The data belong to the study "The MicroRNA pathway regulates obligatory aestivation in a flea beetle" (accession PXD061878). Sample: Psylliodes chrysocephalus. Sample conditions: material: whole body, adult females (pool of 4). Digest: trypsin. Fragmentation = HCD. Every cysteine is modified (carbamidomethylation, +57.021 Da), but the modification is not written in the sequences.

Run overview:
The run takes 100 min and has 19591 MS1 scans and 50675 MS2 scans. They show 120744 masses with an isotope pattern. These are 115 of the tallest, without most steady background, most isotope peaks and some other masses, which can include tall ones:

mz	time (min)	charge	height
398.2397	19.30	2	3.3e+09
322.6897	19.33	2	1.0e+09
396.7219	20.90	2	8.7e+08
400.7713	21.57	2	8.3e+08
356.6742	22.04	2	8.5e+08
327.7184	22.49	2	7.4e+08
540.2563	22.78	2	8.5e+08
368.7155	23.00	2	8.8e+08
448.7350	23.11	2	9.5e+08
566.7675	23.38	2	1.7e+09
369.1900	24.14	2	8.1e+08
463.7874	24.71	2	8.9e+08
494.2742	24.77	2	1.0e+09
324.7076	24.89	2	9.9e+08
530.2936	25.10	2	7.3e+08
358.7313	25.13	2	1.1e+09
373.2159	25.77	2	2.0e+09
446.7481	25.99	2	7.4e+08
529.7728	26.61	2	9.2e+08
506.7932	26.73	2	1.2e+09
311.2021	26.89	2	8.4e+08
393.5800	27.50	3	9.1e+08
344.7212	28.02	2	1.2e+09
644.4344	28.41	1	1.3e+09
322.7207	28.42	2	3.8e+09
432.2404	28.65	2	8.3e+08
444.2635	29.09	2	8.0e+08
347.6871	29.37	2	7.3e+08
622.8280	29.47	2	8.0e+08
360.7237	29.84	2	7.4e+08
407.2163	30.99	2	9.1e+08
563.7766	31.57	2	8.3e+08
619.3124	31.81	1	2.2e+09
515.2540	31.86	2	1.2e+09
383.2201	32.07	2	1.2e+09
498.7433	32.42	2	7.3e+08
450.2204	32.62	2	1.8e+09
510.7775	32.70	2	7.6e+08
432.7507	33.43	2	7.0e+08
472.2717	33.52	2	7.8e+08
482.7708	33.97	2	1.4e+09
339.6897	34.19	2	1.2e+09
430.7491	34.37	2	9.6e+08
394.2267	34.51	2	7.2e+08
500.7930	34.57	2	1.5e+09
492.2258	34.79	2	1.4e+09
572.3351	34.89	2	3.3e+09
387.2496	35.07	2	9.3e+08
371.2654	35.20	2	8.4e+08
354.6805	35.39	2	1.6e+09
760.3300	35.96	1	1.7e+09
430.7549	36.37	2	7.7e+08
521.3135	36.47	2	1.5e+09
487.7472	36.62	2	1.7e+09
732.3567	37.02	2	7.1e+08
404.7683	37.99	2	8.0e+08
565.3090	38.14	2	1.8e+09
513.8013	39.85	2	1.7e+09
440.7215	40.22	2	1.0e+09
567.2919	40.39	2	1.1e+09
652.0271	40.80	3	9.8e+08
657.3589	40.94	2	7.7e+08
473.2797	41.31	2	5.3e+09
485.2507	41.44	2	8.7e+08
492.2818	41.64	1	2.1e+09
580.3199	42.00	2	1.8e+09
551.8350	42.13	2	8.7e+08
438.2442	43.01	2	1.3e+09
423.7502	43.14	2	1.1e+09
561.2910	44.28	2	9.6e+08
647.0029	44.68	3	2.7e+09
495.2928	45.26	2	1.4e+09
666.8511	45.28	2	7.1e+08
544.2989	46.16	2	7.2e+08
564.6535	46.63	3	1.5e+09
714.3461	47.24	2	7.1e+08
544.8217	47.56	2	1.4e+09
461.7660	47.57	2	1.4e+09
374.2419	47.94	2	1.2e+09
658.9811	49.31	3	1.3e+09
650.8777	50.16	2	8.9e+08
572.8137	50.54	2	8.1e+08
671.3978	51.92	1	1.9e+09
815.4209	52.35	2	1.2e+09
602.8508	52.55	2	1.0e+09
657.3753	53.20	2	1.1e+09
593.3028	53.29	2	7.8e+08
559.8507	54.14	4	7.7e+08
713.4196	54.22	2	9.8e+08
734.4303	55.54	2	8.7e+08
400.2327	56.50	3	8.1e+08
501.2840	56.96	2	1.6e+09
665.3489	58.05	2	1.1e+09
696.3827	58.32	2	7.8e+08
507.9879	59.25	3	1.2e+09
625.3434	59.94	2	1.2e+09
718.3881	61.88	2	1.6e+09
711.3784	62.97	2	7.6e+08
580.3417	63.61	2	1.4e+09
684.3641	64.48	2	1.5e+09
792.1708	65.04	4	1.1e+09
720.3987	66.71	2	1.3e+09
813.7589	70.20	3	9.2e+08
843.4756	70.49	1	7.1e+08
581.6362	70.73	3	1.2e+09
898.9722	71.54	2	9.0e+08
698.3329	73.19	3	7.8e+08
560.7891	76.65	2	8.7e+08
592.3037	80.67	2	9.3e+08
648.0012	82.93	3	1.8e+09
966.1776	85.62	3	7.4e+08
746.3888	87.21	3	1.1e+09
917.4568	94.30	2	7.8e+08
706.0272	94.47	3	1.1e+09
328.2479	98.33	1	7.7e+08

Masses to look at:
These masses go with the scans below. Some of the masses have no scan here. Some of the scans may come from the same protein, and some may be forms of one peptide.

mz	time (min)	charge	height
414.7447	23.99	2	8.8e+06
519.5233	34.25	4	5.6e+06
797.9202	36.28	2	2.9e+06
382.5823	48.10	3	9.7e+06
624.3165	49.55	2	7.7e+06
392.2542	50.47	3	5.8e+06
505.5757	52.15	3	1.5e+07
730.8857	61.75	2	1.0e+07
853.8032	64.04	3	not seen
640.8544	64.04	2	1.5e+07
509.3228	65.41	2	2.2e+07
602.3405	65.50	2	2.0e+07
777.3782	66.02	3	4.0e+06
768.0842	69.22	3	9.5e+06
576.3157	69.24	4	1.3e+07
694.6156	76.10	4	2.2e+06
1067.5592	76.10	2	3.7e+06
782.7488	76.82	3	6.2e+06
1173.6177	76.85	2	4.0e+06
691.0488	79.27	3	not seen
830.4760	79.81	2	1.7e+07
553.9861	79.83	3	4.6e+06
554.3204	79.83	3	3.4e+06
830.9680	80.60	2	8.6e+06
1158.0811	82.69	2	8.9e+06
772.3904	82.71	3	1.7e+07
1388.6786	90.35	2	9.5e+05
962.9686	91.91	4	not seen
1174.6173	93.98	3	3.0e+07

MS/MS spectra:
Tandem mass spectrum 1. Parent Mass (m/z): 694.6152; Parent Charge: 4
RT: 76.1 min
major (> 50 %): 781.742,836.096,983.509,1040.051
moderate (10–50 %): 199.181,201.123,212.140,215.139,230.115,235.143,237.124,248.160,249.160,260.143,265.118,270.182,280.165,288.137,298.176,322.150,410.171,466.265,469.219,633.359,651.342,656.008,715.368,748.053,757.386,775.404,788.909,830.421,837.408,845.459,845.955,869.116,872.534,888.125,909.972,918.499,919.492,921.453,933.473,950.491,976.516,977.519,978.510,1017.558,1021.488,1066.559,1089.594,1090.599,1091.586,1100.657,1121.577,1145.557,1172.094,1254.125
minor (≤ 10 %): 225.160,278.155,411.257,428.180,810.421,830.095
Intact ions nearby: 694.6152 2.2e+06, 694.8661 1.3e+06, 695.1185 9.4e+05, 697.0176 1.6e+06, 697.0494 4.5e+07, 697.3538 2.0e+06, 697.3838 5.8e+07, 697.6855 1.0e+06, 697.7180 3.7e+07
Top hit: LGVYTYLFEIFKRPDGTPPDFATK
Assignment confidence: 99%
Alternatives: none close
Source protein: Mitochondrial 2-oxoglutarate/malate carrier protein (PSYICH_LOCUS2028, A0A9P0CAR4)
Explained peaks: 237.124 is int. YT-28, 248.160 is y2, 265.118 is int. YT, 270.182 is b3, 410.171 is int. YTY-18, 428.180 is int. YTY, 466.265 is y4, 656.008 is y17(3+), 715.368 is y13(2+), 748.053 is y19(3+), 757.386 is y7-18, 775.404 is y7, 781.742 is y20(3+), 788.909 is y14(2+), 836.096 is y21(3+), 845.459 is y15(2+), 845.955 is y15(2+) 13C, 869.116 is y22(3+), 888.125 is y23(3+), 909.972 is y16(2+), 933.473 is y9, 950.491 is b16(2+), 983.509 is y17(2+), 1040.051 is y18(2+), 1121.577 is y19(2+), 1145.557 is y11, 1172.094 is y20(2+)

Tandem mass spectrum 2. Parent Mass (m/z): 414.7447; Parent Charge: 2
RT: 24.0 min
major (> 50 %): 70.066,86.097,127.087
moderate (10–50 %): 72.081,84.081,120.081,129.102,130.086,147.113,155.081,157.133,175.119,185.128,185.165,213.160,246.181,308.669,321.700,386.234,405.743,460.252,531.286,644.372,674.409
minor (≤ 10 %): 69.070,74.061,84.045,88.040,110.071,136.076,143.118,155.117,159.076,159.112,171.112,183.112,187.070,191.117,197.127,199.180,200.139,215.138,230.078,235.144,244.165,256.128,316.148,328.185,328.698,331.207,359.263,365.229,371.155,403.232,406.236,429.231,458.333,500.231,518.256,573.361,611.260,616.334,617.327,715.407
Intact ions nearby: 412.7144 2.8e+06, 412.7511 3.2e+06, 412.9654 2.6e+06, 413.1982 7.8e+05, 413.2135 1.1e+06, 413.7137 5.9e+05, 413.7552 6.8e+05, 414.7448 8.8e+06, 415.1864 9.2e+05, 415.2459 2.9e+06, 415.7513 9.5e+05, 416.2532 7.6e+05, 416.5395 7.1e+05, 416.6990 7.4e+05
Top hit: GPTDVLVK
Assignment confidence: 99%
Alternatives: none close
Source protein: Mitochondrial 2-oxoglutarate/malate carrier protein (PSYICH_LOCUS2028, A0A9P0CAR4)
Explained peaks: 70.066 is imm. P, 72.081 is imm. V, 74.061 is imm. T, 84.081 is imm. K-17, 86.097 is imm. L/I, 88.040 is imm. D, 127.087 is a2, 129.102 is y1-18, 130.086 is y1-17, 147.113 is y1, 155.081 is b2, 185.165 is int. VL-28, 213.160 is int. VL, 246.181 is y2, 256.128 is b3, 316.148 is int. TDV, 328.185 is int. DVL, 328.698 is y6-18(2+), 359.263 is y3, 371.155 is b4, 386.234 is y7(2+), 405.743 is prec-18(2+), 406.236 is prec-17(2+), 429.231 is int. TDVL, 458.333 is y4, 573.361 is y5, 674.409 is y6
Likely co-fragmented peptide: IALAEGVR, 2+, precursor 414.75. Ions: 175.119 is y1, 185.128 is b2, 331.207 is y3, 460.252 is y4, 531.286 is y5, 644.372 is y6, 715.407 is y7

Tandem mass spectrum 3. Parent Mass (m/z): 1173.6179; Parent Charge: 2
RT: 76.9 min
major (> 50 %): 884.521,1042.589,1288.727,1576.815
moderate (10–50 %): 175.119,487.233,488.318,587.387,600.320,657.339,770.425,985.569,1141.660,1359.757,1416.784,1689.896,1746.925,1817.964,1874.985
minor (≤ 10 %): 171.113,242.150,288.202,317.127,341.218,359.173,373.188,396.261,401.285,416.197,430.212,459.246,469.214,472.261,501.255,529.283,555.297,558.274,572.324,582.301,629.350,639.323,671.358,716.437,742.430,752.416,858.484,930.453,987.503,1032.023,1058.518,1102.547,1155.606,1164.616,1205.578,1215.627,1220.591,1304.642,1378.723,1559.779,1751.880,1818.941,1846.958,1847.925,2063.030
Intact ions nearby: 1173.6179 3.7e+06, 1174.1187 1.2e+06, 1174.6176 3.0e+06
Top hit: VAIGMGAGICGAFVGTPAEVSLIR
Assignment confidence: 99%
Alternatives: none close
Source protein: Mitochondrial 2-oxoglutarate/malate carrier protein (PSYICH_LOCUS2028, A0A9P0CAR4)
Explained peaks: 171.113 is b2, 175.119 is y1, 242.150 is int. AIG, 288.202 is y2, 317.127 is int. GMGA, 341.218 is b4, 359.173 is int. IGMG, 373.188 is int. AIGM, 401.285 is y3, 472.261 is b5, 488.318 is y4, 529.283 is b6, 572.324 is a7, 582.301 is b7-18, 587.387 is y5, 600.320 is b7, 639.323 is b8-18, 657.339 is b8, 716.437 is y6, 742.430 is a9, 752.416 is b9-18, 770.425 is b9, 884.521 is y8, 930.453 is b10, 985.569 is y9, 1032.023 is y21(2+), 1042.589 is y10, 1058.518 is b12, 1141.660 is y11, 1164.616 is prec-18(2+), 1205.578 is b13, 1288.727 is y12, 1304.642 is b14, 1359.757 is y13, 1416.784 is y14, 1559.779 is b17, 1576.815 is y15, 1689.896 is y16, 1746.925 is y17, 1817.964 is y18, 1874.985 is y19, 2063.030 is y21

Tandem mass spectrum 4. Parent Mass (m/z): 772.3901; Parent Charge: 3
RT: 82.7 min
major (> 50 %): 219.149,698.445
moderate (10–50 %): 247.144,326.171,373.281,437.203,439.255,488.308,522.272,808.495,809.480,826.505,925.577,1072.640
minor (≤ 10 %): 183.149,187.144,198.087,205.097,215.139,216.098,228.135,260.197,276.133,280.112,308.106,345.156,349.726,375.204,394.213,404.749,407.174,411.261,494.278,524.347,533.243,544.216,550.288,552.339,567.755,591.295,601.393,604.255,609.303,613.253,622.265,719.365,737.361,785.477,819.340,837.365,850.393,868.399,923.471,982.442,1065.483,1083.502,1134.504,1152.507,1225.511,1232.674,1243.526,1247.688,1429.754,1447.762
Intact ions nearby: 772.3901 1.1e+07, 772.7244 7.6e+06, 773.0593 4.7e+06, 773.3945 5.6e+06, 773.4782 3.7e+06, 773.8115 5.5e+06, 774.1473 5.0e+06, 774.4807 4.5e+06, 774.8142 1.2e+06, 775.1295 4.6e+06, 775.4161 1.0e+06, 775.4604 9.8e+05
Top hit: FVFGASAGMGGTCFVQPLDLLK
Assignment confidence: 99%
Alternatives: none close
Source protein: Mitochondrial 2-oxoglutarate/malate carrier protein (PSYICH_LOCUS2028, A0A9P0CAR4)
Explained peaks: 187.144 is y3(2+), 198.087 is int. GAS-18, 205.097 is int. FG, 216.098 is int. GAS, 219.149 is a2, 228.135 is int. VQ, 247.144 is b2, 260.197 is y2, 276.133 is int. FGA, 280.112 is int. CF-28, 308.106 is int. CF, 326.171 is int. PLD, 349.726 is y6(2+), 373.281 is y3, 375.204 is int. FVQ, 394.213 is b3, 404.749 is y7-18(2+), 407.174 is int. CFV, 439.255 is int. PLDL, 488.308 is y4, 494.278 is a5, 522.272 is b5, 552.339 is int. PLDLL, 591.295 is b6-18, 601.393 is y5, 609.303 is b6, 698.445 is y6, 737.361 is b8, 808.495 is y7-18, 809.480 is y7-17, 826.505 is y7, 850.393 is b9-18, 868.399 is b9, 925.577 is y8, 982.442 is b11, 1065.483 is b12-18, 1072.640 is y9, 1083.502 is b12, 1225.511 is b13-18, 1232.674 is y10, 1243.526 is b13, 1429.754 is y13-18, 1447.762 is y13

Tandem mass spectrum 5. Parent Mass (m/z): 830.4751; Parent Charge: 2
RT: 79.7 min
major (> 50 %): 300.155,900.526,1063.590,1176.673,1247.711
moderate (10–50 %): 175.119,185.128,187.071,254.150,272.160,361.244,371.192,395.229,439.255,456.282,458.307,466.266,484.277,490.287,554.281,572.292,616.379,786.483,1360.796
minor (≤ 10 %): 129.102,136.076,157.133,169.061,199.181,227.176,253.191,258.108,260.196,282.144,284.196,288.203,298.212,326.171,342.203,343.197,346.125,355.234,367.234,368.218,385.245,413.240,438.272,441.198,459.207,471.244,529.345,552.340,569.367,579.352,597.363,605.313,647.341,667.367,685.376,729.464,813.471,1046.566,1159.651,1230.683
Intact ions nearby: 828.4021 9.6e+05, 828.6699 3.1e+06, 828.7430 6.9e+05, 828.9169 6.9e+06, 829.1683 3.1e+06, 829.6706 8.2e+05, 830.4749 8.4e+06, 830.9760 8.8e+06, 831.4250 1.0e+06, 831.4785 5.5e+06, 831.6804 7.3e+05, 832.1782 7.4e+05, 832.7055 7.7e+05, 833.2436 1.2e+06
Top hit: EGILALYNGLSAGLLR
Assignment confidence: 99%
Alternatives: none close
Source protein: Mitochondrial 2-oxoglutarate/malate carrier protein (PSYICH_LOCUS2028, A0A9P0CAR4)
Explained peaks: 136.076 is imm. Y, 157.133 is int. LA-28, 169.061 is b2-18, 175.119 is y1, 185.128 is int. LA, 187.071 is b2, 199.181 is int. IL-28, 227.176 is int. IL, 272.160 is a3, 282.144 is b3-18, 284.196 is int. GIL, 288.203 is y2, 298.212 is int. ILA, 300.155 is b3, 355.234 is int. GILA, 385.245 is a4, 395.229 is b4-18, 413.240 is b4, 456.282 is a5, 458.307 is y4, 466.266 is b5-18, 484.277 is b5, 529.345 is y5, 569.367 is a6, 579.352 is b6-18, 597.363 is b6, 616.379 is y6, 729.464 is y7, 786.483 is y8, 900.526 is y9, 1046.566 is y10-17, 1063.590 is y10, 1159.651 is y11-17, 1176.673 is y11, 1230.683 is y12-17, 1247.711 is y12, 1360.796 is y13

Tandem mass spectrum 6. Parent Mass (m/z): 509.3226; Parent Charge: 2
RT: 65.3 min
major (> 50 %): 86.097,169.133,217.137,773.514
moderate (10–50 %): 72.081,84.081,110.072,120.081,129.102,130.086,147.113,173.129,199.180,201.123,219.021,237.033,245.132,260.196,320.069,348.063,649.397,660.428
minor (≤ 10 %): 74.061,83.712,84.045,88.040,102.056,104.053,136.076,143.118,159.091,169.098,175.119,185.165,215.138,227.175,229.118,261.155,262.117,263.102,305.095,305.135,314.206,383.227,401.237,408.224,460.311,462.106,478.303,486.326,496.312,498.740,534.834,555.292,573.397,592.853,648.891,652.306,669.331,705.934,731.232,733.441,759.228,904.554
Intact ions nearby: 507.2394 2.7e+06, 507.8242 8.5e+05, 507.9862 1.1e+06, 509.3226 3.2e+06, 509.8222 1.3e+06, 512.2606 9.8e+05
Top hit: LMLSLSLLK
Assignment confidence: 99%
Alternatives: none close
Source protein: Lon protease homolog (PSYICH_LOCUS650, A0A9P0G7C0)
Explained peaks: 84.081 is imm. K-17, 86.097 is imm. L/I, 104.053 is imm. M, 129.102 is y1-18, 130.086 is y1-17, 147.113 is y1, 173.129 is int. LS-28, 199.180 is int. LL-28, 201.123 is int. LS, 217.137 is a2, 227.175 is int. LL, 245.132 is b2, 260.196 is y2, 314.206 is int. LSL, 401.237 is int. LSLS, 460.311 is y4, 573.397 is y5, 660.428 is y6, 773.514 is y7, 904.554 is y8

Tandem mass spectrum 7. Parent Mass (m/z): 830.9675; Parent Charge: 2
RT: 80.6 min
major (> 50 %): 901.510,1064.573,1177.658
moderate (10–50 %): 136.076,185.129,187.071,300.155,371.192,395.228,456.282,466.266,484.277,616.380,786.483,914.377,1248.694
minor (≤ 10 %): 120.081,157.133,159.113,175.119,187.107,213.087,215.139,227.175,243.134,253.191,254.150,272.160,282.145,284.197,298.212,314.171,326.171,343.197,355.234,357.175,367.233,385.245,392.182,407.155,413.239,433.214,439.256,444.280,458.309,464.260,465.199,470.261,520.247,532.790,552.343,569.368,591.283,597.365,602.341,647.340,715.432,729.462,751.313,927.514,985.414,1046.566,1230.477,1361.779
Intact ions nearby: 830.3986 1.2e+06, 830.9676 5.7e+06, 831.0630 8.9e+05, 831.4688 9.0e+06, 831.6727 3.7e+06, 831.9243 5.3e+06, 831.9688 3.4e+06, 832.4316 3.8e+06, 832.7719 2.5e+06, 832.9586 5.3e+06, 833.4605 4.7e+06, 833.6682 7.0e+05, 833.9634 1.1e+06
Against scan 5, the neutral mass is about 0.98 Da heavier. The peaks in common include that scan's b4, b5, b6, y1, y4, y6, y7 and y8. Moved by the same mass: that scan's y9 to 901.510, y10 to 1064.573, y11 to 1177.658, y12 to 1248.694, y13 to 1361.779.
Top hit: EGILALYN[Deamidated]GLSAGLLR
Assignment confidence: 99%
Alternatives: none close
Source protein: Mitochondrial 2-oxoglutarate/malate carrier protein (PSYICH_LOCUS2028, A0A9P0CAR4)
Explained peaks: 136.076 is imm. Y, 157.133 is int. LA-28, 175.119 is y1, 185.129 is int. LA, 187.071 is b2, 227.175 is int. IL, 272.160 is a3, 282.145 is b3-18, 284.197 is int. GIL, 298.212 is int. ILA, 300.155 is b3, 355.234 is int. GILA, 385.245 is a4, 392.182 is int. LYN[Deamidated], 395.228 is b4-18, 413.239 is b4, 456.282 is a5, 458.309 is y4, 466.266 is b5-18, 484.277 is b5, 532.790 is y10(2+), 569.368 is a6, 597.365 is b6, 616.380 is y6, 729.462 is y7, 786.483 is y8, 901.510 is y9, 1046.566 is y10-18, 1064.573 is y10, 1177.658 is y11, 1248.694 is y12, 1361.779 is y13

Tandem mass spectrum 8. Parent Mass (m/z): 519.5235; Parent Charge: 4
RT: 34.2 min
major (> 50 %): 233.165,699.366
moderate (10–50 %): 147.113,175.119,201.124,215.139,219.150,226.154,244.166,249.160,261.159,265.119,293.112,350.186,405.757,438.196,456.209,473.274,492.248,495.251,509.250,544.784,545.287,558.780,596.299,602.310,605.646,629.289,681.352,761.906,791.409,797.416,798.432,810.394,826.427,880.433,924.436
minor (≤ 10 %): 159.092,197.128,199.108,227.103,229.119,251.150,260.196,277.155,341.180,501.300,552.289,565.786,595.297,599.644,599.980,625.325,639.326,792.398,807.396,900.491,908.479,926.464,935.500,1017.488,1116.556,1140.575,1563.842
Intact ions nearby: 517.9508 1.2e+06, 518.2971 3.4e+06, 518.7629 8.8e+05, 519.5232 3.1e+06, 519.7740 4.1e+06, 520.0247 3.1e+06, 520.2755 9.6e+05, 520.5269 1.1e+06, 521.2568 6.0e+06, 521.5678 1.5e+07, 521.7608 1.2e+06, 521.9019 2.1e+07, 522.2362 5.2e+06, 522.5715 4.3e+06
Top hit: FLYESHLHLHVPEGATPK
Assignment confidence: 99%
Alternatives: none close
Source protein: Lon protease homolog (PSYICH_LOCUS650, A0A9P0G7C0)
Explained peaks: 147.113 is y1, 197.128 is int. VP, 199.108 is int. TP, 226.154 is y2-18, 227.103 is int. PE, 233.165 is a2, 244.166 is y2, 249.160 is int. LY-28, 251.150 is int. HL, 261.159 is b2, 265.119 is int. YE-28, 277.155 is int. LY, 293.112 is int. YE, 341.180 is y7-18(2+), 350.186 is y7(2+), 456.209 is int. PEGAT, 473.274 is y5, 602.310 is y6, 605.646 is y16(3+), 639.326 is b10(2+), 681.352 is y7-18, 699.366 is y7, 761.906 is y14(2+), 798.432 is y8, 826.427 is y15(2+), 935.500 is y9, 1140.575 is b9

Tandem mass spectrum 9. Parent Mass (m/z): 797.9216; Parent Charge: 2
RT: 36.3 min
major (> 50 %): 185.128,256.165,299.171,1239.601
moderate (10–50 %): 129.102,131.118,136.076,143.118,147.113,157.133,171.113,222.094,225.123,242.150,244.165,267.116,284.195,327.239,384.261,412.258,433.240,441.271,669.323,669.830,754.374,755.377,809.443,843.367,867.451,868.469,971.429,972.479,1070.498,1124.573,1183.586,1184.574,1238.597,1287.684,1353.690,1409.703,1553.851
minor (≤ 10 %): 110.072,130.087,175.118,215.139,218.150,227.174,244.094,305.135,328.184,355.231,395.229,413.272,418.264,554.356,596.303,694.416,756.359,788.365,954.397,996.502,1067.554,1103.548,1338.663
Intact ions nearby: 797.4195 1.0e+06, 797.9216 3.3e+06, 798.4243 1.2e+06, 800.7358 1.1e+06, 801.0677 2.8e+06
Top hit: AIAVNGAQ[Deamidated]LGTYSQAK isolated at M+2
Assignment confidence: 90%
Alternatives: none close
Source protein: Mitochondrial 2-oxoglutarate/malate carrier protein (PSYICH_LOCUS2028, A0A9P0CAR4)
Explained peaks: 129.102 is y1-18, 130.087 is y1-17, 136.076 is imm. Y, 147.113 is y1, 157.133 is a2, 185.128 is b2, 218.150 is y2, 256.165 is b3, 284.195 is int. IAV, 327.239 is a4, 355.231 is b4, 433.240 is y4, 596.303 is y5, 754.374 is y7, 755.377 is y7 13C, 867.451 is y8, 996.502 is y9, 1238.597 is y12, 1239.601 is y12 13C

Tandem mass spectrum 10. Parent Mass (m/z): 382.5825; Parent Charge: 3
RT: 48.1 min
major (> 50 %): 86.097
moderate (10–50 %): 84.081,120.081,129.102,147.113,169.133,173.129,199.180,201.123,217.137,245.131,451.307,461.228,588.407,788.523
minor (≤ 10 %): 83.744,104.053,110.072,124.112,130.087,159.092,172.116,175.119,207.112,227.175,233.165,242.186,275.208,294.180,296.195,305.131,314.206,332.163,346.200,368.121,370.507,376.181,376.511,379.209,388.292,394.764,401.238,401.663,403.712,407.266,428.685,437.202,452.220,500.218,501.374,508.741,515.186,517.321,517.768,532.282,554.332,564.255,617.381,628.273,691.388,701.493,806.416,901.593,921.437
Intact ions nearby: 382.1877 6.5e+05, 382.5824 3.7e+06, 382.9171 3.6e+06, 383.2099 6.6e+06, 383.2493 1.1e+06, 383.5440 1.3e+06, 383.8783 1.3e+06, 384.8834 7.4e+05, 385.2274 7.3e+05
Against scan 6, this peptide measures about 128.10 Da heavier. The peaks in common include that scan's b2 and y1. Shifted by that mass: scan 6's y2 to 388.292 (y3 here), y4 to 588.407 (y5 here), y5 to 701.493 (y6 here), y6 to 788.523 (y7 here).
Top hit: LMLSLSLLKK
Assignment confidence: 99%
Alternatives: none close
Source protein: Lon protease homolog (PSYICH_LOCUS650, A0A9P0G7C0)
Explained peaks: 84.081 is imm. K-17, 86.097 is imm. L/I, 104.053 is imm. M, 129.102 is y1-18, 130.087 is y1-17, 147.113 is y1, 173.129 is int. LS-28, 199.180 is int. LL-28, 201.123 is int. LS, 217.137 is a2, 227.175 is int. LL, 242.186 is int. LK, 245.131 is b2, 275.208 is y2, 296.195 is int. LSL-18, 314.206 is int. LSL, 332.163 is int. MLS, 388.292 is y3, 394.764 is y7(2+), 401.238 is int. LSLS, 451.307 is y8(2+), 501.374 is y4, 588.407 is y5, 701.493 is y6, 788.523 is y7

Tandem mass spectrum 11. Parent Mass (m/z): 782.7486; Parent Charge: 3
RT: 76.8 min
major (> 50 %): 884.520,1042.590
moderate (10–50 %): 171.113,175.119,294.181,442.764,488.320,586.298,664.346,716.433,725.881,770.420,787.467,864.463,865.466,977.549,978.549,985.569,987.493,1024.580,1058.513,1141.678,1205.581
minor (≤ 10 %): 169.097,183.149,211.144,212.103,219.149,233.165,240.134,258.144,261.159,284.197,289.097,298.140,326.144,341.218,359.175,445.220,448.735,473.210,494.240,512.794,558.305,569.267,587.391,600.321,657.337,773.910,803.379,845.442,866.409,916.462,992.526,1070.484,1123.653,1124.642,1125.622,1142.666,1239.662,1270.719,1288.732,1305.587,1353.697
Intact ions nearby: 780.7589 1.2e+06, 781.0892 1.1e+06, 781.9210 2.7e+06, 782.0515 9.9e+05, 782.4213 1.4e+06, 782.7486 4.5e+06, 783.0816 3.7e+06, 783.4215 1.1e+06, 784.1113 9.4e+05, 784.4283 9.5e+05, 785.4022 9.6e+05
Same neutral mass as scan 3, in a different charge state and at about the same time. Recurring here: that scan's y1, y4, y5, y6, y8, y9, y10 and y12.
Top hit: VAIGMGAGICGAFVGTPAEVSLIR
Assignment confidence: 99%
Alternatives: none close
Source protein: Mitochondrial 2-oxoglutarate/malate carrier protein (PSYICH_LOCUS2028, A0A9P0CAR4)
Explained peaks: 169.097 is int. PA, 171.113 is b2, 175.119 is y1, 240.134 is int. VGT-18, 258.144 is int. VGT, 284.197 is b3, 289.097 is int. CGA, 298.140 is int. PAE, 341.218 is b4, 359.175 is int. IGMG, 442.764 is y8(2+), 488.320 is y4, 512.794 is y10-18(2+), 587.391 is y5, 600.321 is b7, 657.337 is b8, 716.433 is y6, 770.420 is b9, 787.467 is y7, 884.520 is y8, 985.569 is y9, 1024.580 is y10-18, 1042.590 is y10, 1058.513 is b12, 1123.653 is y11-18, 1124.642 is y11-17, 1205.581 is b13, 1270.719 is y12-18, 1288.732 is y12

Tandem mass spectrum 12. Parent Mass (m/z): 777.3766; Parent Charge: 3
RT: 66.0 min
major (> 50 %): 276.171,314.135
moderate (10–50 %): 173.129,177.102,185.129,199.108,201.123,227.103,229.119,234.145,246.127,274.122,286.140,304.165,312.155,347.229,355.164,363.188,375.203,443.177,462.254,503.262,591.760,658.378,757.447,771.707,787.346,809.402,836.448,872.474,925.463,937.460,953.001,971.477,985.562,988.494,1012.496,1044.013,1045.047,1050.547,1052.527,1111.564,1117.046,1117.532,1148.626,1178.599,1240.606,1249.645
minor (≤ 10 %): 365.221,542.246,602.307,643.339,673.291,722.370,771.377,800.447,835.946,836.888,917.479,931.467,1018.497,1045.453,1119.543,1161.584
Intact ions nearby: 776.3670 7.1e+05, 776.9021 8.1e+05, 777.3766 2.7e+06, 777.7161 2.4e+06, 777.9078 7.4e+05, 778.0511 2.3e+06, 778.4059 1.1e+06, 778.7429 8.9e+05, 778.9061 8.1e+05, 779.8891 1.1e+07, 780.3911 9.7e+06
Top hit: PEQNSNFLDHYLDVPVDLSK
Assignment confidence: 90%
Alternatives: none close
Source protein: Lon protease homolog (PSYICH_LOCUS650, A0A9P0G7C0)
Explained peaks: 199.108 is a2, 227.103 is b2, 234.145 is y2, 312.155 is int. DVP, 347.229 is y3, 355.164 is b3, 375.203 is int. NFL, 462.254 is y4, 591.760 is b10(2+), 643.339 is y11(2+), 658.378 is y6, 673.291 is b11(2+), 757.447 is y7, 771.377 is prec-18(3+), 771.707 is prec-17(3+), 787.346 is b13(2+), 836.888 is b14(2+), 872.474 is y8, 931.467 is y16(2+), 985.562 is y9, 988.494 is y17(2+), 1044.013 is y18-17(2+), 1045.453 is b9, 1052.527 is y18(2+), 1117.046 is y19(2+), 1148.626 is y10

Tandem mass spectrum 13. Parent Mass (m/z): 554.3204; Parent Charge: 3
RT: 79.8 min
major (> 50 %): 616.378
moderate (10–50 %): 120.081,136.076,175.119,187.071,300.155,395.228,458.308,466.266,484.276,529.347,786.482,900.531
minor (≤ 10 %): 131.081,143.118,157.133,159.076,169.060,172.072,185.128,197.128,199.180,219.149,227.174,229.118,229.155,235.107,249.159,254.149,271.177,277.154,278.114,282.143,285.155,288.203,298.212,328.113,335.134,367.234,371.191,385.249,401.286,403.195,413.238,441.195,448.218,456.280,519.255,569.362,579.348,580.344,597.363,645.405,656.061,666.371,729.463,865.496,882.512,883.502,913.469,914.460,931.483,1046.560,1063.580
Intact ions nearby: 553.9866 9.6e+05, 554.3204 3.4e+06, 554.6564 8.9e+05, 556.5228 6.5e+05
Top hit: EGILALYNGLSAGLLR isolated at M+1
Assignment confidence: 99%
Alternatives: none close
Source protein: Mitochondrial 2-oxoglutarate/malate carrier protein (PSYICH_LOCUS2028, A0A9P0CAR4)
Explained peaks: 136.076 is imm. Y, 157.133 is int. LA-28, 159.076 is a2, 169.060 is b2-18, 172.072 is int. NG, 175.119 is y1, 185.128 is int. LA, 187.071 is b2, 199.180 is int. IL-28, 227.174 is int. IL, 249.159 is int. LY-28, 271.177 is y2-17, 277.154 is int. LY, 278.114 is int. YN, 282.143 is b3-18, 285.155 is int. NGL, 288.203 is y2, 298.212 is int. ILA, 300.155 is b3, 335.134 is int. YNG, 395.228 is b4-18, 401.286 is y3, 413.238 is b4, 448.218 is int. LYNG, 456.280 is a5, 458.308 is y4, 466.266 is b5-18, 484.276 is b5, 529.347 is y5, 569.362 is a6, 579.348 is b6-18, 597.363 is b6, 616.378 is y6, 729.463 is y7, 786.482 is y8, 882.512 is y9-18, 883.502 is y9-17, 900.531 is y9, 913.469 is b9-18, 914.460 is b9-17, 931.483 is b9, 1046.560 is y10-17, 1063.580 is y10

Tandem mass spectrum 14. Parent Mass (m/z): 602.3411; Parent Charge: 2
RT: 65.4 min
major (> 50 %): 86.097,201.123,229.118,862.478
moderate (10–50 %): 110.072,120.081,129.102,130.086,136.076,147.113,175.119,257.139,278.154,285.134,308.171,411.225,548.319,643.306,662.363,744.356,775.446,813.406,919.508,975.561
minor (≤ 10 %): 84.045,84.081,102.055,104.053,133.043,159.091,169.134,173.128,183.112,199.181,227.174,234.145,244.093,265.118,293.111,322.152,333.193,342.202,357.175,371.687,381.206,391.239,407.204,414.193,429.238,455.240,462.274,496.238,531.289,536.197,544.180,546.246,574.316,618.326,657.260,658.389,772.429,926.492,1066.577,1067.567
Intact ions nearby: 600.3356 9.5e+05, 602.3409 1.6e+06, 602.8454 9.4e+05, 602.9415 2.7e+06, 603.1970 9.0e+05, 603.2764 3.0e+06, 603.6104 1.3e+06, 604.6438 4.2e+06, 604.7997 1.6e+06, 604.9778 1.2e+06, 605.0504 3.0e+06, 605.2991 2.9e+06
Top hit: DIISLNPLYR
Assignment confidence: 99%
Alternatives: none close
Source protein: Lon protease homolog (PSYICH_LOCUS650, A0A9P0G7C0)
Explained peaks: 86.097 is imm. L/I, 136.076 is imm. Y, 175.119 is y1, 199.181 is int. II-28, 201.123 is a2, 227.174 is int. II, 229.118 is b2, 342.202 is b3, 411.225 is b4-18, 429.238 is b4, 531.289 is y4-17, 548.319 is y4, 662.363 is y5, 775.446 is y6, 862.478 is y7, 975.561 is y8

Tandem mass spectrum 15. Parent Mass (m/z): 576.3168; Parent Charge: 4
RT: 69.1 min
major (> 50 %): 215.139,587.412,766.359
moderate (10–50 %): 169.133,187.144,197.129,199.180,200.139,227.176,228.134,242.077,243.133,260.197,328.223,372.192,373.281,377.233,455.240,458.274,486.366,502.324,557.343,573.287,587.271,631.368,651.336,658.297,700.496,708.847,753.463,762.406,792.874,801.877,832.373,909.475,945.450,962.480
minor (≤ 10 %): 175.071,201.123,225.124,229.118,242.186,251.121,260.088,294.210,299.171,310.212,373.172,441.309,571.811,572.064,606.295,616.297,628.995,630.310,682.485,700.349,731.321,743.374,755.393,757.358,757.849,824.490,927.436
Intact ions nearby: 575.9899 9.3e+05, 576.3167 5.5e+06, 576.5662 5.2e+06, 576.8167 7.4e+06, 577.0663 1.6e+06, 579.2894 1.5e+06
Top hit: DSGLKDDTIKVEDDALTILIK
Assignment confidence: 99%
Alternatives: none close
Source protein: Lon protease homolog (PSYICH_LOCUS650, A0A9P0G7C0)
Explained peaks: 175.071 is a2, 187.144 is y3(2+), 197.129 is int. TI-18, 199.180 is int. IL-28, 201.123 is int. VE-28, 215.139 is int. TI, 227.176 is int. IL, 229.118 is int. VE, 242.077 is b3-18, 242.186 is y2-18, 260.088 is b3, 260.197 is y2, 294.210 is y5(2+), 310.212 is int. LTI-18, 328.223 is int. LTI, 373.172 is b4, 373.281 is y3, 441.309 is int. LTIL, 486.366 is y4, 571.811 is prec-18(4+), 572.064 is prec-17(4+), 587.412 is y5, 606.295 is b17(3+), 616.297 is b6, 651.336 is b12(2+), 682.485 is y6-18, 700.496 is y6, 708.847 is b13(2+), 731.321 is b7, 757.358 is b14-18(2+), 757.849 is b14-17(2+), 766.359 is b14(2+), 792.874 is b15-18(2+), 801.877 is b15(2+), 832.373 is b8, 927.436 is b9-18, 945.450 is b9

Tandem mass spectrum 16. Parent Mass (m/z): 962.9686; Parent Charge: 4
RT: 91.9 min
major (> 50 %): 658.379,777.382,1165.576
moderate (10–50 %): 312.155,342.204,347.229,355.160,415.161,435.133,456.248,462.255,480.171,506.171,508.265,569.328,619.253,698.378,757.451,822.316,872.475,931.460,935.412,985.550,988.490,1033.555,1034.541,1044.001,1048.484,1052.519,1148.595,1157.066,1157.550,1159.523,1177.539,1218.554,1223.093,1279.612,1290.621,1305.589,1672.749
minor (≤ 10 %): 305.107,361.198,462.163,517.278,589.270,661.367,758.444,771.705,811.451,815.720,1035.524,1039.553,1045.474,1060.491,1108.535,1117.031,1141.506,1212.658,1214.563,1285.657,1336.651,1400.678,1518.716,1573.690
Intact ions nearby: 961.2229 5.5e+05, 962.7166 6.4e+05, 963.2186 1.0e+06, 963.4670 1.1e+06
Top hit: GYSGDPSSALLELLDPEQNSNFLDHYLDVPVDLSK isolated at M+1
Assignment confidence: 99%
Alternatives: none close
Source protein: Lon protease homolog (PSYICH_LOCUS650, A0A9P0G7C0)
Explained peaks: 312.155 is int. DVP, 342.204 is int. LLD, 347.229 is y3, 355.160 is int. PEQ, 456.248 is int. PSSAL, 462.163 is b5-18, 462.255 is y4, 480.171 is b5, 569.328 is int. PSSALL, 658.379 is y6, 757.451 is y7, 777.382 is y20(3+), 815.720 is y21(3+), 822.316 is b9, 872.475 is y8, 931.460 is y16(2+), 935.412 is b10, 985.550 is y9, 988.490 is y17(2+), 1044.001 is y18-17(2+), 1048.484 is b11, 1052.519 is y18(2+), 1108.535 is y19-17(2+), 1117.031 is y19(2+), 1157.066 is y20-17(2+), 1159.523 is b12-18, 1165.576 is y20(2+), 1177.539 is b12, 1214.563 is y21-17(2+), 1223.093 is y21(2+), 1279.612 is y22(2+), 1285.657 is y11, 1290.621 is b13, 1400.678 is y12, 1518.716 is b15

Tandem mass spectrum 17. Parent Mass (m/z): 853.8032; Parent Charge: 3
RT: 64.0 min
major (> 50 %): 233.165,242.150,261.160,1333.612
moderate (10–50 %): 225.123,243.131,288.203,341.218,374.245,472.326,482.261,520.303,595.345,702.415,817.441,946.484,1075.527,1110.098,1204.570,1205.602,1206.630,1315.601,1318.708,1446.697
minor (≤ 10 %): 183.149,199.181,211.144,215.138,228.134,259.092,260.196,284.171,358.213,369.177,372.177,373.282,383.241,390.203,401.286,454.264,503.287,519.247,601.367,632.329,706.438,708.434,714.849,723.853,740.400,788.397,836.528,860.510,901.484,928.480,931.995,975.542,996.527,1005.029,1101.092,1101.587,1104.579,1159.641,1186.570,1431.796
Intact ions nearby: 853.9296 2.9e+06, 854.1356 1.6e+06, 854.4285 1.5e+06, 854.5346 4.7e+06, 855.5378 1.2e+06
Top hit: LQVPIFTNNTLITEDLNIHVHK
Assignment confidence: 99%
Alternatives: none close
Source protein: Aspartyl/asparaginy/proline hydroxylase domain-containing protein (PSYICH_LOCUS4494, A0A9P0CKQ4)
Explained peaks: 225.123 is b2-17, 242.150 is b2, 284.171 is y2, 341.218 is b3, 358.213 is int. PIF, 383.241 is y3, 520.303 is y4, 740.400 is y19(3+), 860.510 is y7, 975.542 is y8, 996.527 is y17-17(2+), 1005.029 is y17(2+), 1101.092 is y19-18(2+), 1101.587 is y19-17(2+), 1104.579 is y9, 1110.098 is y19(2+), 1159.641 is y20(2+), 1318.708 is y11, 1431.796 is y12
Likely co-fragmented peptide: FLIEEEEDTEAILR, 2+, precursor 853.93. Ions: 261.160 is b2, 288.203 is y2, 374.245 is b3, 401.286 is y3, 472.326 is y4, 503.287 is b4, 601.367 is y5, 632.329 is b5, 702.415 is y6, 817.441 is y7, 946.484 is y8, 1075.527 is y9, 1204.570 is y10, 1333.612 is y11, 1446.697 is y12

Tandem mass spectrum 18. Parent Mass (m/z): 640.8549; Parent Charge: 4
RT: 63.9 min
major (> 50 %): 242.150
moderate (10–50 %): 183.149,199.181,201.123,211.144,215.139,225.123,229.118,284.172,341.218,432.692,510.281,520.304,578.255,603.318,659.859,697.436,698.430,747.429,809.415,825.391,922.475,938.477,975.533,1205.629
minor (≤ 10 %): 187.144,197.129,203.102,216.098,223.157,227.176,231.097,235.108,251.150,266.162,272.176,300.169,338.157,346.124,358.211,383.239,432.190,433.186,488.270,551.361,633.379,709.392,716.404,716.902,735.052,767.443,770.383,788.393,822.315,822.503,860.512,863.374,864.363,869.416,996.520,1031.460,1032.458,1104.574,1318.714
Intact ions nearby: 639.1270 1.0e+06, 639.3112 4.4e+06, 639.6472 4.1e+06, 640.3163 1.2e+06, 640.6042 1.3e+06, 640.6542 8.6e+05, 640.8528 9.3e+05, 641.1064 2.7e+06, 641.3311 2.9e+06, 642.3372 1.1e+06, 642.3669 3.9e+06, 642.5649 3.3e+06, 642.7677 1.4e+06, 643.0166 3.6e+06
Top hit: LQVPIFTNNTLITEDLNIHVHK isolated at M+1
Assignment confidence: 98%
Alternatives: none close
Source protein: Aspartyl/asparaginy/proline hydroxylase domain-containing protein (PSYICH_LOCUS4494, A0A9P0CKQ4)
Explained peaks: 183.149 is int. PI-28, 187.144 is int. TL-28, 197.129 is int. VP, 199.181 is int. LI-28, 201.123 is int. DL-28, 203.102 is int. TE-28, 211.144 is int. PI, 215.139 is int. TL, 216.098 is int. TN, 223.157 is int. IH-28, 225.123 is b2-17, 227.176 is int. LI, 229.118 is int. DL, 231.097 is int. TE, 242.150 is b2, 251.150 is int. IH, 266.162 is y2-18, 284.172 is y2, 341.218 is b3, 346.124 is int. TED, 358.211 is int. PIF, 383.239 is y3, 488.270 is y8(2+), 520.304 is y4, 551.361 is b5, 603.318 is y10(2+), 633.379 is y5, 659.859 is y11(2+), 698.430 is b6, 716.404 is y12(2+), 716.902 is y12(2+) 13C, 747.429 is y6, 860.512 is y7, 922.475 is y16-18(2+), 975.533 is y8, 996.520 is y17-17(2+), 1104.574 is y9, 1205.629 is y10, 1318.714 is y11

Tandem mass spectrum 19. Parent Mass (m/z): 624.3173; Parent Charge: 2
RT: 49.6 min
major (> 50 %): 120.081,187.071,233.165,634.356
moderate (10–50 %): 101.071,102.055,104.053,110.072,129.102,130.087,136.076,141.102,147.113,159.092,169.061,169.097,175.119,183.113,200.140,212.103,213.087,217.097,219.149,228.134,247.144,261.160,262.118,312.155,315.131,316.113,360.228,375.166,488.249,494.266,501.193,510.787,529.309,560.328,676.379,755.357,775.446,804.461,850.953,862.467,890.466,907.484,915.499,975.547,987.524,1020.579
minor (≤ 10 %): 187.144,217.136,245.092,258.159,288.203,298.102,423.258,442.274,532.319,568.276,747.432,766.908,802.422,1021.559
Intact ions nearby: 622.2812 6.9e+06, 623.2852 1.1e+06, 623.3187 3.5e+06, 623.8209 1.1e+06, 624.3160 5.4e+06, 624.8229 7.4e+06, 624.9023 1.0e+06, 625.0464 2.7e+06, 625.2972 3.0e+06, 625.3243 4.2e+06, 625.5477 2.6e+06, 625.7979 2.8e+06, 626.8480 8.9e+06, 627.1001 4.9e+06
Top hit: [Acetyl]-SGEQGIPNYLK
Assignment confidence: 99%
Alternatives: none close
Source protein: Mitochondrial 2-oxoglutarate/malate carrier protein (PSYICH_LOCUS2028, A0A9P0CAR4)
Explained peaks: 101.071 is imm. Q, 102.055 is a1, 129.102 is y1-18, 130.087 is y1-17, 136.076 is imm. Y, 147.113 is y1, 169.061 is b2-18, 187.071 is b2, 298.102 is b3-18, 315.131 is int. GEQ, 316.113 is b3, 375.166 is int. PNY, 423.258 is y3, 488.249 is int. IPNY, 501.193 is b5, 634.356 is y5, 747.432 is y6, 804.461 is y7, 915.499 is y8-17

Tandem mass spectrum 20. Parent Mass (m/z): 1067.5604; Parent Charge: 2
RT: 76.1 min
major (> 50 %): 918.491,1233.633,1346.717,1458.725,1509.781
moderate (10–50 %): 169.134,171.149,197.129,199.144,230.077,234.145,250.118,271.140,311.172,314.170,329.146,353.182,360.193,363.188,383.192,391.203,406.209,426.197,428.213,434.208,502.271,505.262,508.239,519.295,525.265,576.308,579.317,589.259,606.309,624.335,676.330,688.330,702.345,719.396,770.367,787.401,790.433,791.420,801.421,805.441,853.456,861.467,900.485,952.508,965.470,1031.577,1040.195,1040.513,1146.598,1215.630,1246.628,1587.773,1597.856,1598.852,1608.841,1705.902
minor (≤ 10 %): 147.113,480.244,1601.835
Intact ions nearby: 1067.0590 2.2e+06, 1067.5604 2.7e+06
Top hit: VVDNPVYLSDLGAALTAAESK isolated at M+1
Assignment confidence: 99%
Alternatives: none close
Source protein: Lon protease homolog (PSYICH_LOCUS650, A0A9P0G7C0)
Explained peaks: 147.113 is y1, 169.134 is int. PV-28, 171.149 is a2, 197.129 is int. PV, 199.144 is b2, 230.077 is int. DN, 234.145 is y2, 311.172 is int. NPV, 314.170 is b3, 329.146 is int. VDN, 360.193 is int. PVY, 363.188 is y3, 426.197 is int. VDNP, 428.213 is b4, 505.262 is y5, 508.239 is b5-17, 525.265 is b5, 606.309 is y6, 624.335 is b6, 719.396 is y7, 770.367 is b7-17, 787.401 is b7, 790.433 is y8, 853.456 is y17(2+), 861.467 is y9, 900.485 is b8, 918.491 is y10, 1031.577 is y11, 1146.598 is y12, 1215.630 is b11, 1233.633 is y13, 1346.717 is y14, 1509.781 is y15, 1608.841 is y16, 1705.902 is y17

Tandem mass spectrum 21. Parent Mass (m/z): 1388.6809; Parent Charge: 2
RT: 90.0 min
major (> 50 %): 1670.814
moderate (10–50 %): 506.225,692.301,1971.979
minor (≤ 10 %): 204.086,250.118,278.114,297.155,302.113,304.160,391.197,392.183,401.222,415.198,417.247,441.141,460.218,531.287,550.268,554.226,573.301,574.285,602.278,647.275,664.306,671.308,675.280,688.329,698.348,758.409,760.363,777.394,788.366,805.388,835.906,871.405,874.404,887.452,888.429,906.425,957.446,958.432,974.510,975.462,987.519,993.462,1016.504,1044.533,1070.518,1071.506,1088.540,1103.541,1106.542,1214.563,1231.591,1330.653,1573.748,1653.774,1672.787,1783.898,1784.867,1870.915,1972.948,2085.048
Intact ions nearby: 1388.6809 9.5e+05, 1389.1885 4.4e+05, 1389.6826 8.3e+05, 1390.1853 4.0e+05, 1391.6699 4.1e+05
Top hit: NYLDWLTSLPWGVQSEENLNLER
Assignment confidence: 99%
Alternatives: none close
Source protein: Lon protease homolog (PSYICH_LOCUS650, A0A9P0G7C0)
Explained peaks: 250.118 is a2, 278.114 is b2, 302.113 is int. DW, 304.160 is y2, 391.197 is b3, 392.183 is int. YLD, 415.198 is int. LDW, 417.247 is y3, 506.225 is b4, 531.287 is y4, 664.306 is a5, 675.280 is b5-17, 692.301 is b5, 758.409 is y6, 777.394 is a6, 788.366 is b6-17, 805.388 is b6, 835.906 is y14(2+), 887.452 is y7, 888.429 is b7-18, 906.425 is b7, 975.462 is b8-18, 993.462 is b8, 1016.504 is y8, 1088.540 is b9-18, 1103.541 is y9, 1106.542 is b9, 1214.563 is y10-17, 1231.591 is y10, 1330.653 is y11, 1573.748 is y13, 1653.774 is y14-17, 1670.814 is y14, 1783.898 is y15, 1870.915 is y16, 1971.979 is y17, 2085.048 is y18

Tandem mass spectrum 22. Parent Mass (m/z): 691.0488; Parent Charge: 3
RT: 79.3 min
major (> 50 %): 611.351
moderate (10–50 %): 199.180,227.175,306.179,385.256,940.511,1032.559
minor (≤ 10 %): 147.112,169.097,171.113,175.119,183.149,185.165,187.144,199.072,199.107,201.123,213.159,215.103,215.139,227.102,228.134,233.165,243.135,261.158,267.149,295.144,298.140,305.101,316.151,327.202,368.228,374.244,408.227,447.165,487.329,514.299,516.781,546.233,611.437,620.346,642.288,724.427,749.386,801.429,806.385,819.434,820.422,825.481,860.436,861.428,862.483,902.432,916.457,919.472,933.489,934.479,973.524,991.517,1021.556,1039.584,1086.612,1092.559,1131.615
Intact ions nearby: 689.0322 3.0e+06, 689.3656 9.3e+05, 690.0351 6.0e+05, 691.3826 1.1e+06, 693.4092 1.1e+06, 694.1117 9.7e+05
Top hit: ILFICTANVVDTIPEPLR
Assignment confidence: 99%
Alternatives: none close
Source protein: Lon protease homolog (PSYICH_LOCUS650, A0A9P0G7C0)
Explained peaks: 175.119 is y1, 187.144 is int. TI-28, 199.107 is int. PE-28, 199.180 is a2, 215.103 is int. VD, 215.139 is int. TI, 227.102 is int. PE, 227.175 is b2, 233.165 is int. LF-28, 261.158 is int. LF, 298.140 is int. VDT-18, 306.179 is y5(2+), 316.151 is int. VDT, 368.228 is y3-17, 374.244 is b3, 385.256 is y3, 447.165 is int. CTAN, 487.329 is b4, 514.299 is y4, 611.351 is y5, 724.427 is y6, 801.429 is b7-18, 819.434 is b7, 825.481 is y7, 916.457 is b8-17, 933.489 is b8, 940.511 is y8, 1021.556 is y9-18, 1032.559 is b9, 1039.584 is y9, 1131.615 is b10

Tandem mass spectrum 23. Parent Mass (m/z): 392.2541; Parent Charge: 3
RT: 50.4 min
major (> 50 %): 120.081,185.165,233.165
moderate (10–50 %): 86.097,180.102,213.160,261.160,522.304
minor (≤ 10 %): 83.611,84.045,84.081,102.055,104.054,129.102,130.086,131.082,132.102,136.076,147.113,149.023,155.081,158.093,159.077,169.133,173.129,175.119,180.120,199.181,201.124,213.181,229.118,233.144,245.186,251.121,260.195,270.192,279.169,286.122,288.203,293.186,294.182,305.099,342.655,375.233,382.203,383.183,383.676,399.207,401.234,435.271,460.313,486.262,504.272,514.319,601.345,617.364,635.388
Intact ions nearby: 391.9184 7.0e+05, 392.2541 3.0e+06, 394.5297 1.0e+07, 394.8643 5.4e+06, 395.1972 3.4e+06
Top hit: RLMLSLSLLK isolated at M+1
Assignment confidence: 75%
Alternatives: none of these (prob. 25%)
Source protein: Lon protease homolog (PSYICH_LOCUS650, A0A9P0G7C0), if the peptide is right
Explained peaks: 84.081 is imm. K-17, 86.097 is imm. L/I, 104.054 is imm. M, 129.102 is y1-18, 130.086 is y1-17, 147.113 is y1, 201.124 is b3(2+), 260.195 is y2, 270.192 is b2, 401.234 is b3, 460.313 is y4, 514.319 is b4, 601.345 is b5

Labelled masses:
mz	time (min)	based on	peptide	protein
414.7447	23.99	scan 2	GPTDVLVK	Mitochondrial 2-oxoglutarate/malate carrier protein (A0A9P0CAR4)
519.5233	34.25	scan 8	FLYESHLHLHVPEGATPK	Lon protease homolog (A0A9P0G7C0)
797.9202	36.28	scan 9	AIAVNGAQ[Deamidated]LGTYSQAK isolated at M+2	Mitochondrial 2-oxoglutarate/malate carrier protein (A0A9P0CAR4)
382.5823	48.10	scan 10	LMLSLSLLKK	Lon protease homolog (A0A9P0G7C0)
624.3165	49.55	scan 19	[Acetyl]-SGEQGIPNYLK	Mitochondrial 2-oxoglutarate/malate carrier protein (A0A9P0CAR4)
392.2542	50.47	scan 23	RLMLSLSLLK isolated at M+1 (uncertain)	Lon protease homolog (A0A9P0G7C0), if the peptide is right
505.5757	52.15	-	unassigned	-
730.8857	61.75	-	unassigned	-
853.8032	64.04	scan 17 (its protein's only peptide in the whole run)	LQVPIFTNNTLITEDLNIHVHK	Aspartyl/asparaginy/proline hydroxylase domain-containing protein (A0A9P0CKQ4) (rests on one peptide)
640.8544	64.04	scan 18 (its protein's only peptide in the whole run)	LQVPIFTNNTLITEDLNIHVHK isolated at M+1	Aspartyl/asparaginy/proline hydroxylase domain-containing protein (A0A9P0CKQ4) (rests on one peptide)
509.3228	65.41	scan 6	LMLSLSLLK	Lon protease homolog (A0A9P0G7C0)
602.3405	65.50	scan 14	DIISLNPLYR	Lon protease homolog (A0A9P0G7C0)
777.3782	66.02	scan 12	PEQNSNFLDHYLDVPVDLSK	Lon protease homolog (A0A9P0G7C0)
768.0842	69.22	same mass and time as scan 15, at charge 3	DSGLKDDTIKVEDDALTILIK	Lon protease homolog (A0A9P0G7C0)
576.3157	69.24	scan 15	DSGLKDDTIKVEDDALTILIK	Lon protease homolog (A0A9P0G7C0)
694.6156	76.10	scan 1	LGVYTYLFEIFKRPDGTPPDFATK	Mitochondrial 2-oxoglutarate/malate carrier protein (A0A9P0CAR4)
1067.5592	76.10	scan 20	VVDNPVYLSDLGAALTAAESK isolated at M+1	Lon protease homolog (A0A9P0G7C0)
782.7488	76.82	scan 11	VAIGMGAGICGAFVGTPAEVSLIR	Mitochondrial 2-oxoglutarate/malate carrier protein (A0A9P0CAR4)
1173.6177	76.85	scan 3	VAIGMGAGICGAFVGTPAEVSLIR	Mitochondrial 2-oxoglutarate/malate carrier protein (A0A9P0CAR4)
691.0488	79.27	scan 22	ILFICTANVVDTIPEPLR	Lon protease homolog (A0A9P0G7C0)
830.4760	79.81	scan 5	EGILALYNGLSAGLLR	Mitochondrial 2-oxoglutarate/malate carrier protein (A0A9P0CAR4)
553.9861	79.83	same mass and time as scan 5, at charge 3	EGILALYNGLSAGLLR	Mitochondrial 2-oxoglutarate/malate carrier protein (A0A9P0CAR4)
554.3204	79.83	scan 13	EGILALYNGLSAGLLR isolated at M+1	Mitochondrial 2-oxoglutarate/malate carrier protein (A0A9P0CAR4)
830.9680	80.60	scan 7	EGILALYN[Deamidated]GLSAGLLR	Mitochondrial 2-oxoglutarate/malate carrier protein (A0A9P0CAR4)
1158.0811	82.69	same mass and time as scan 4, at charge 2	FVFGASAGMGGTCFVQPLDLLK	Mitochondrial 2-oxoglutarate/malate carrier protein (A0A9P0CAR4)
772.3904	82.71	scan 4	FVFGASAGMGGTCFVQPLDLLK	Mitochondrial 2-oxoglutarate/malate carrier protein (A0A9P0CAR4)
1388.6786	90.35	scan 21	NYLDWLTSLPWGVQSEENLNLER	Lon protease homolog (A0A9P0G7C0)
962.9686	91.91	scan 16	GYSGDPSSALLELLDPEQNSNFLDHYLDVPVDLSK isolated at M+1	Lon protease homolog (A0A9P0G7C0)
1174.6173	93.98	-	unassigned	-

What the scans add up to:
- Scans 1, 2, 3, 4, 5, 7, 9, 11, 13 and 19: 7 peptides of Mitochondrial 2-oxoglutarate/malate carrier protein (PSYICH_LOCUS2028, A0A9P0CAR4). These scans cover residues 2-34, 63-78, 87-134, 179-194 and 249-256 of its 308 residues.
- Scans 6, 8, 10, 12, 14, 15, 16, 20, 21 and 22: 10 peptides of Lon protease homolog (PSYICH_LOCUS650, A0A9P0G7C0). These scans cover residues 31-40, 53-73, 88-97, 189-211, 327-379, 410-430 and 560-577 of its 683 residues. Scan 23 may belong here too.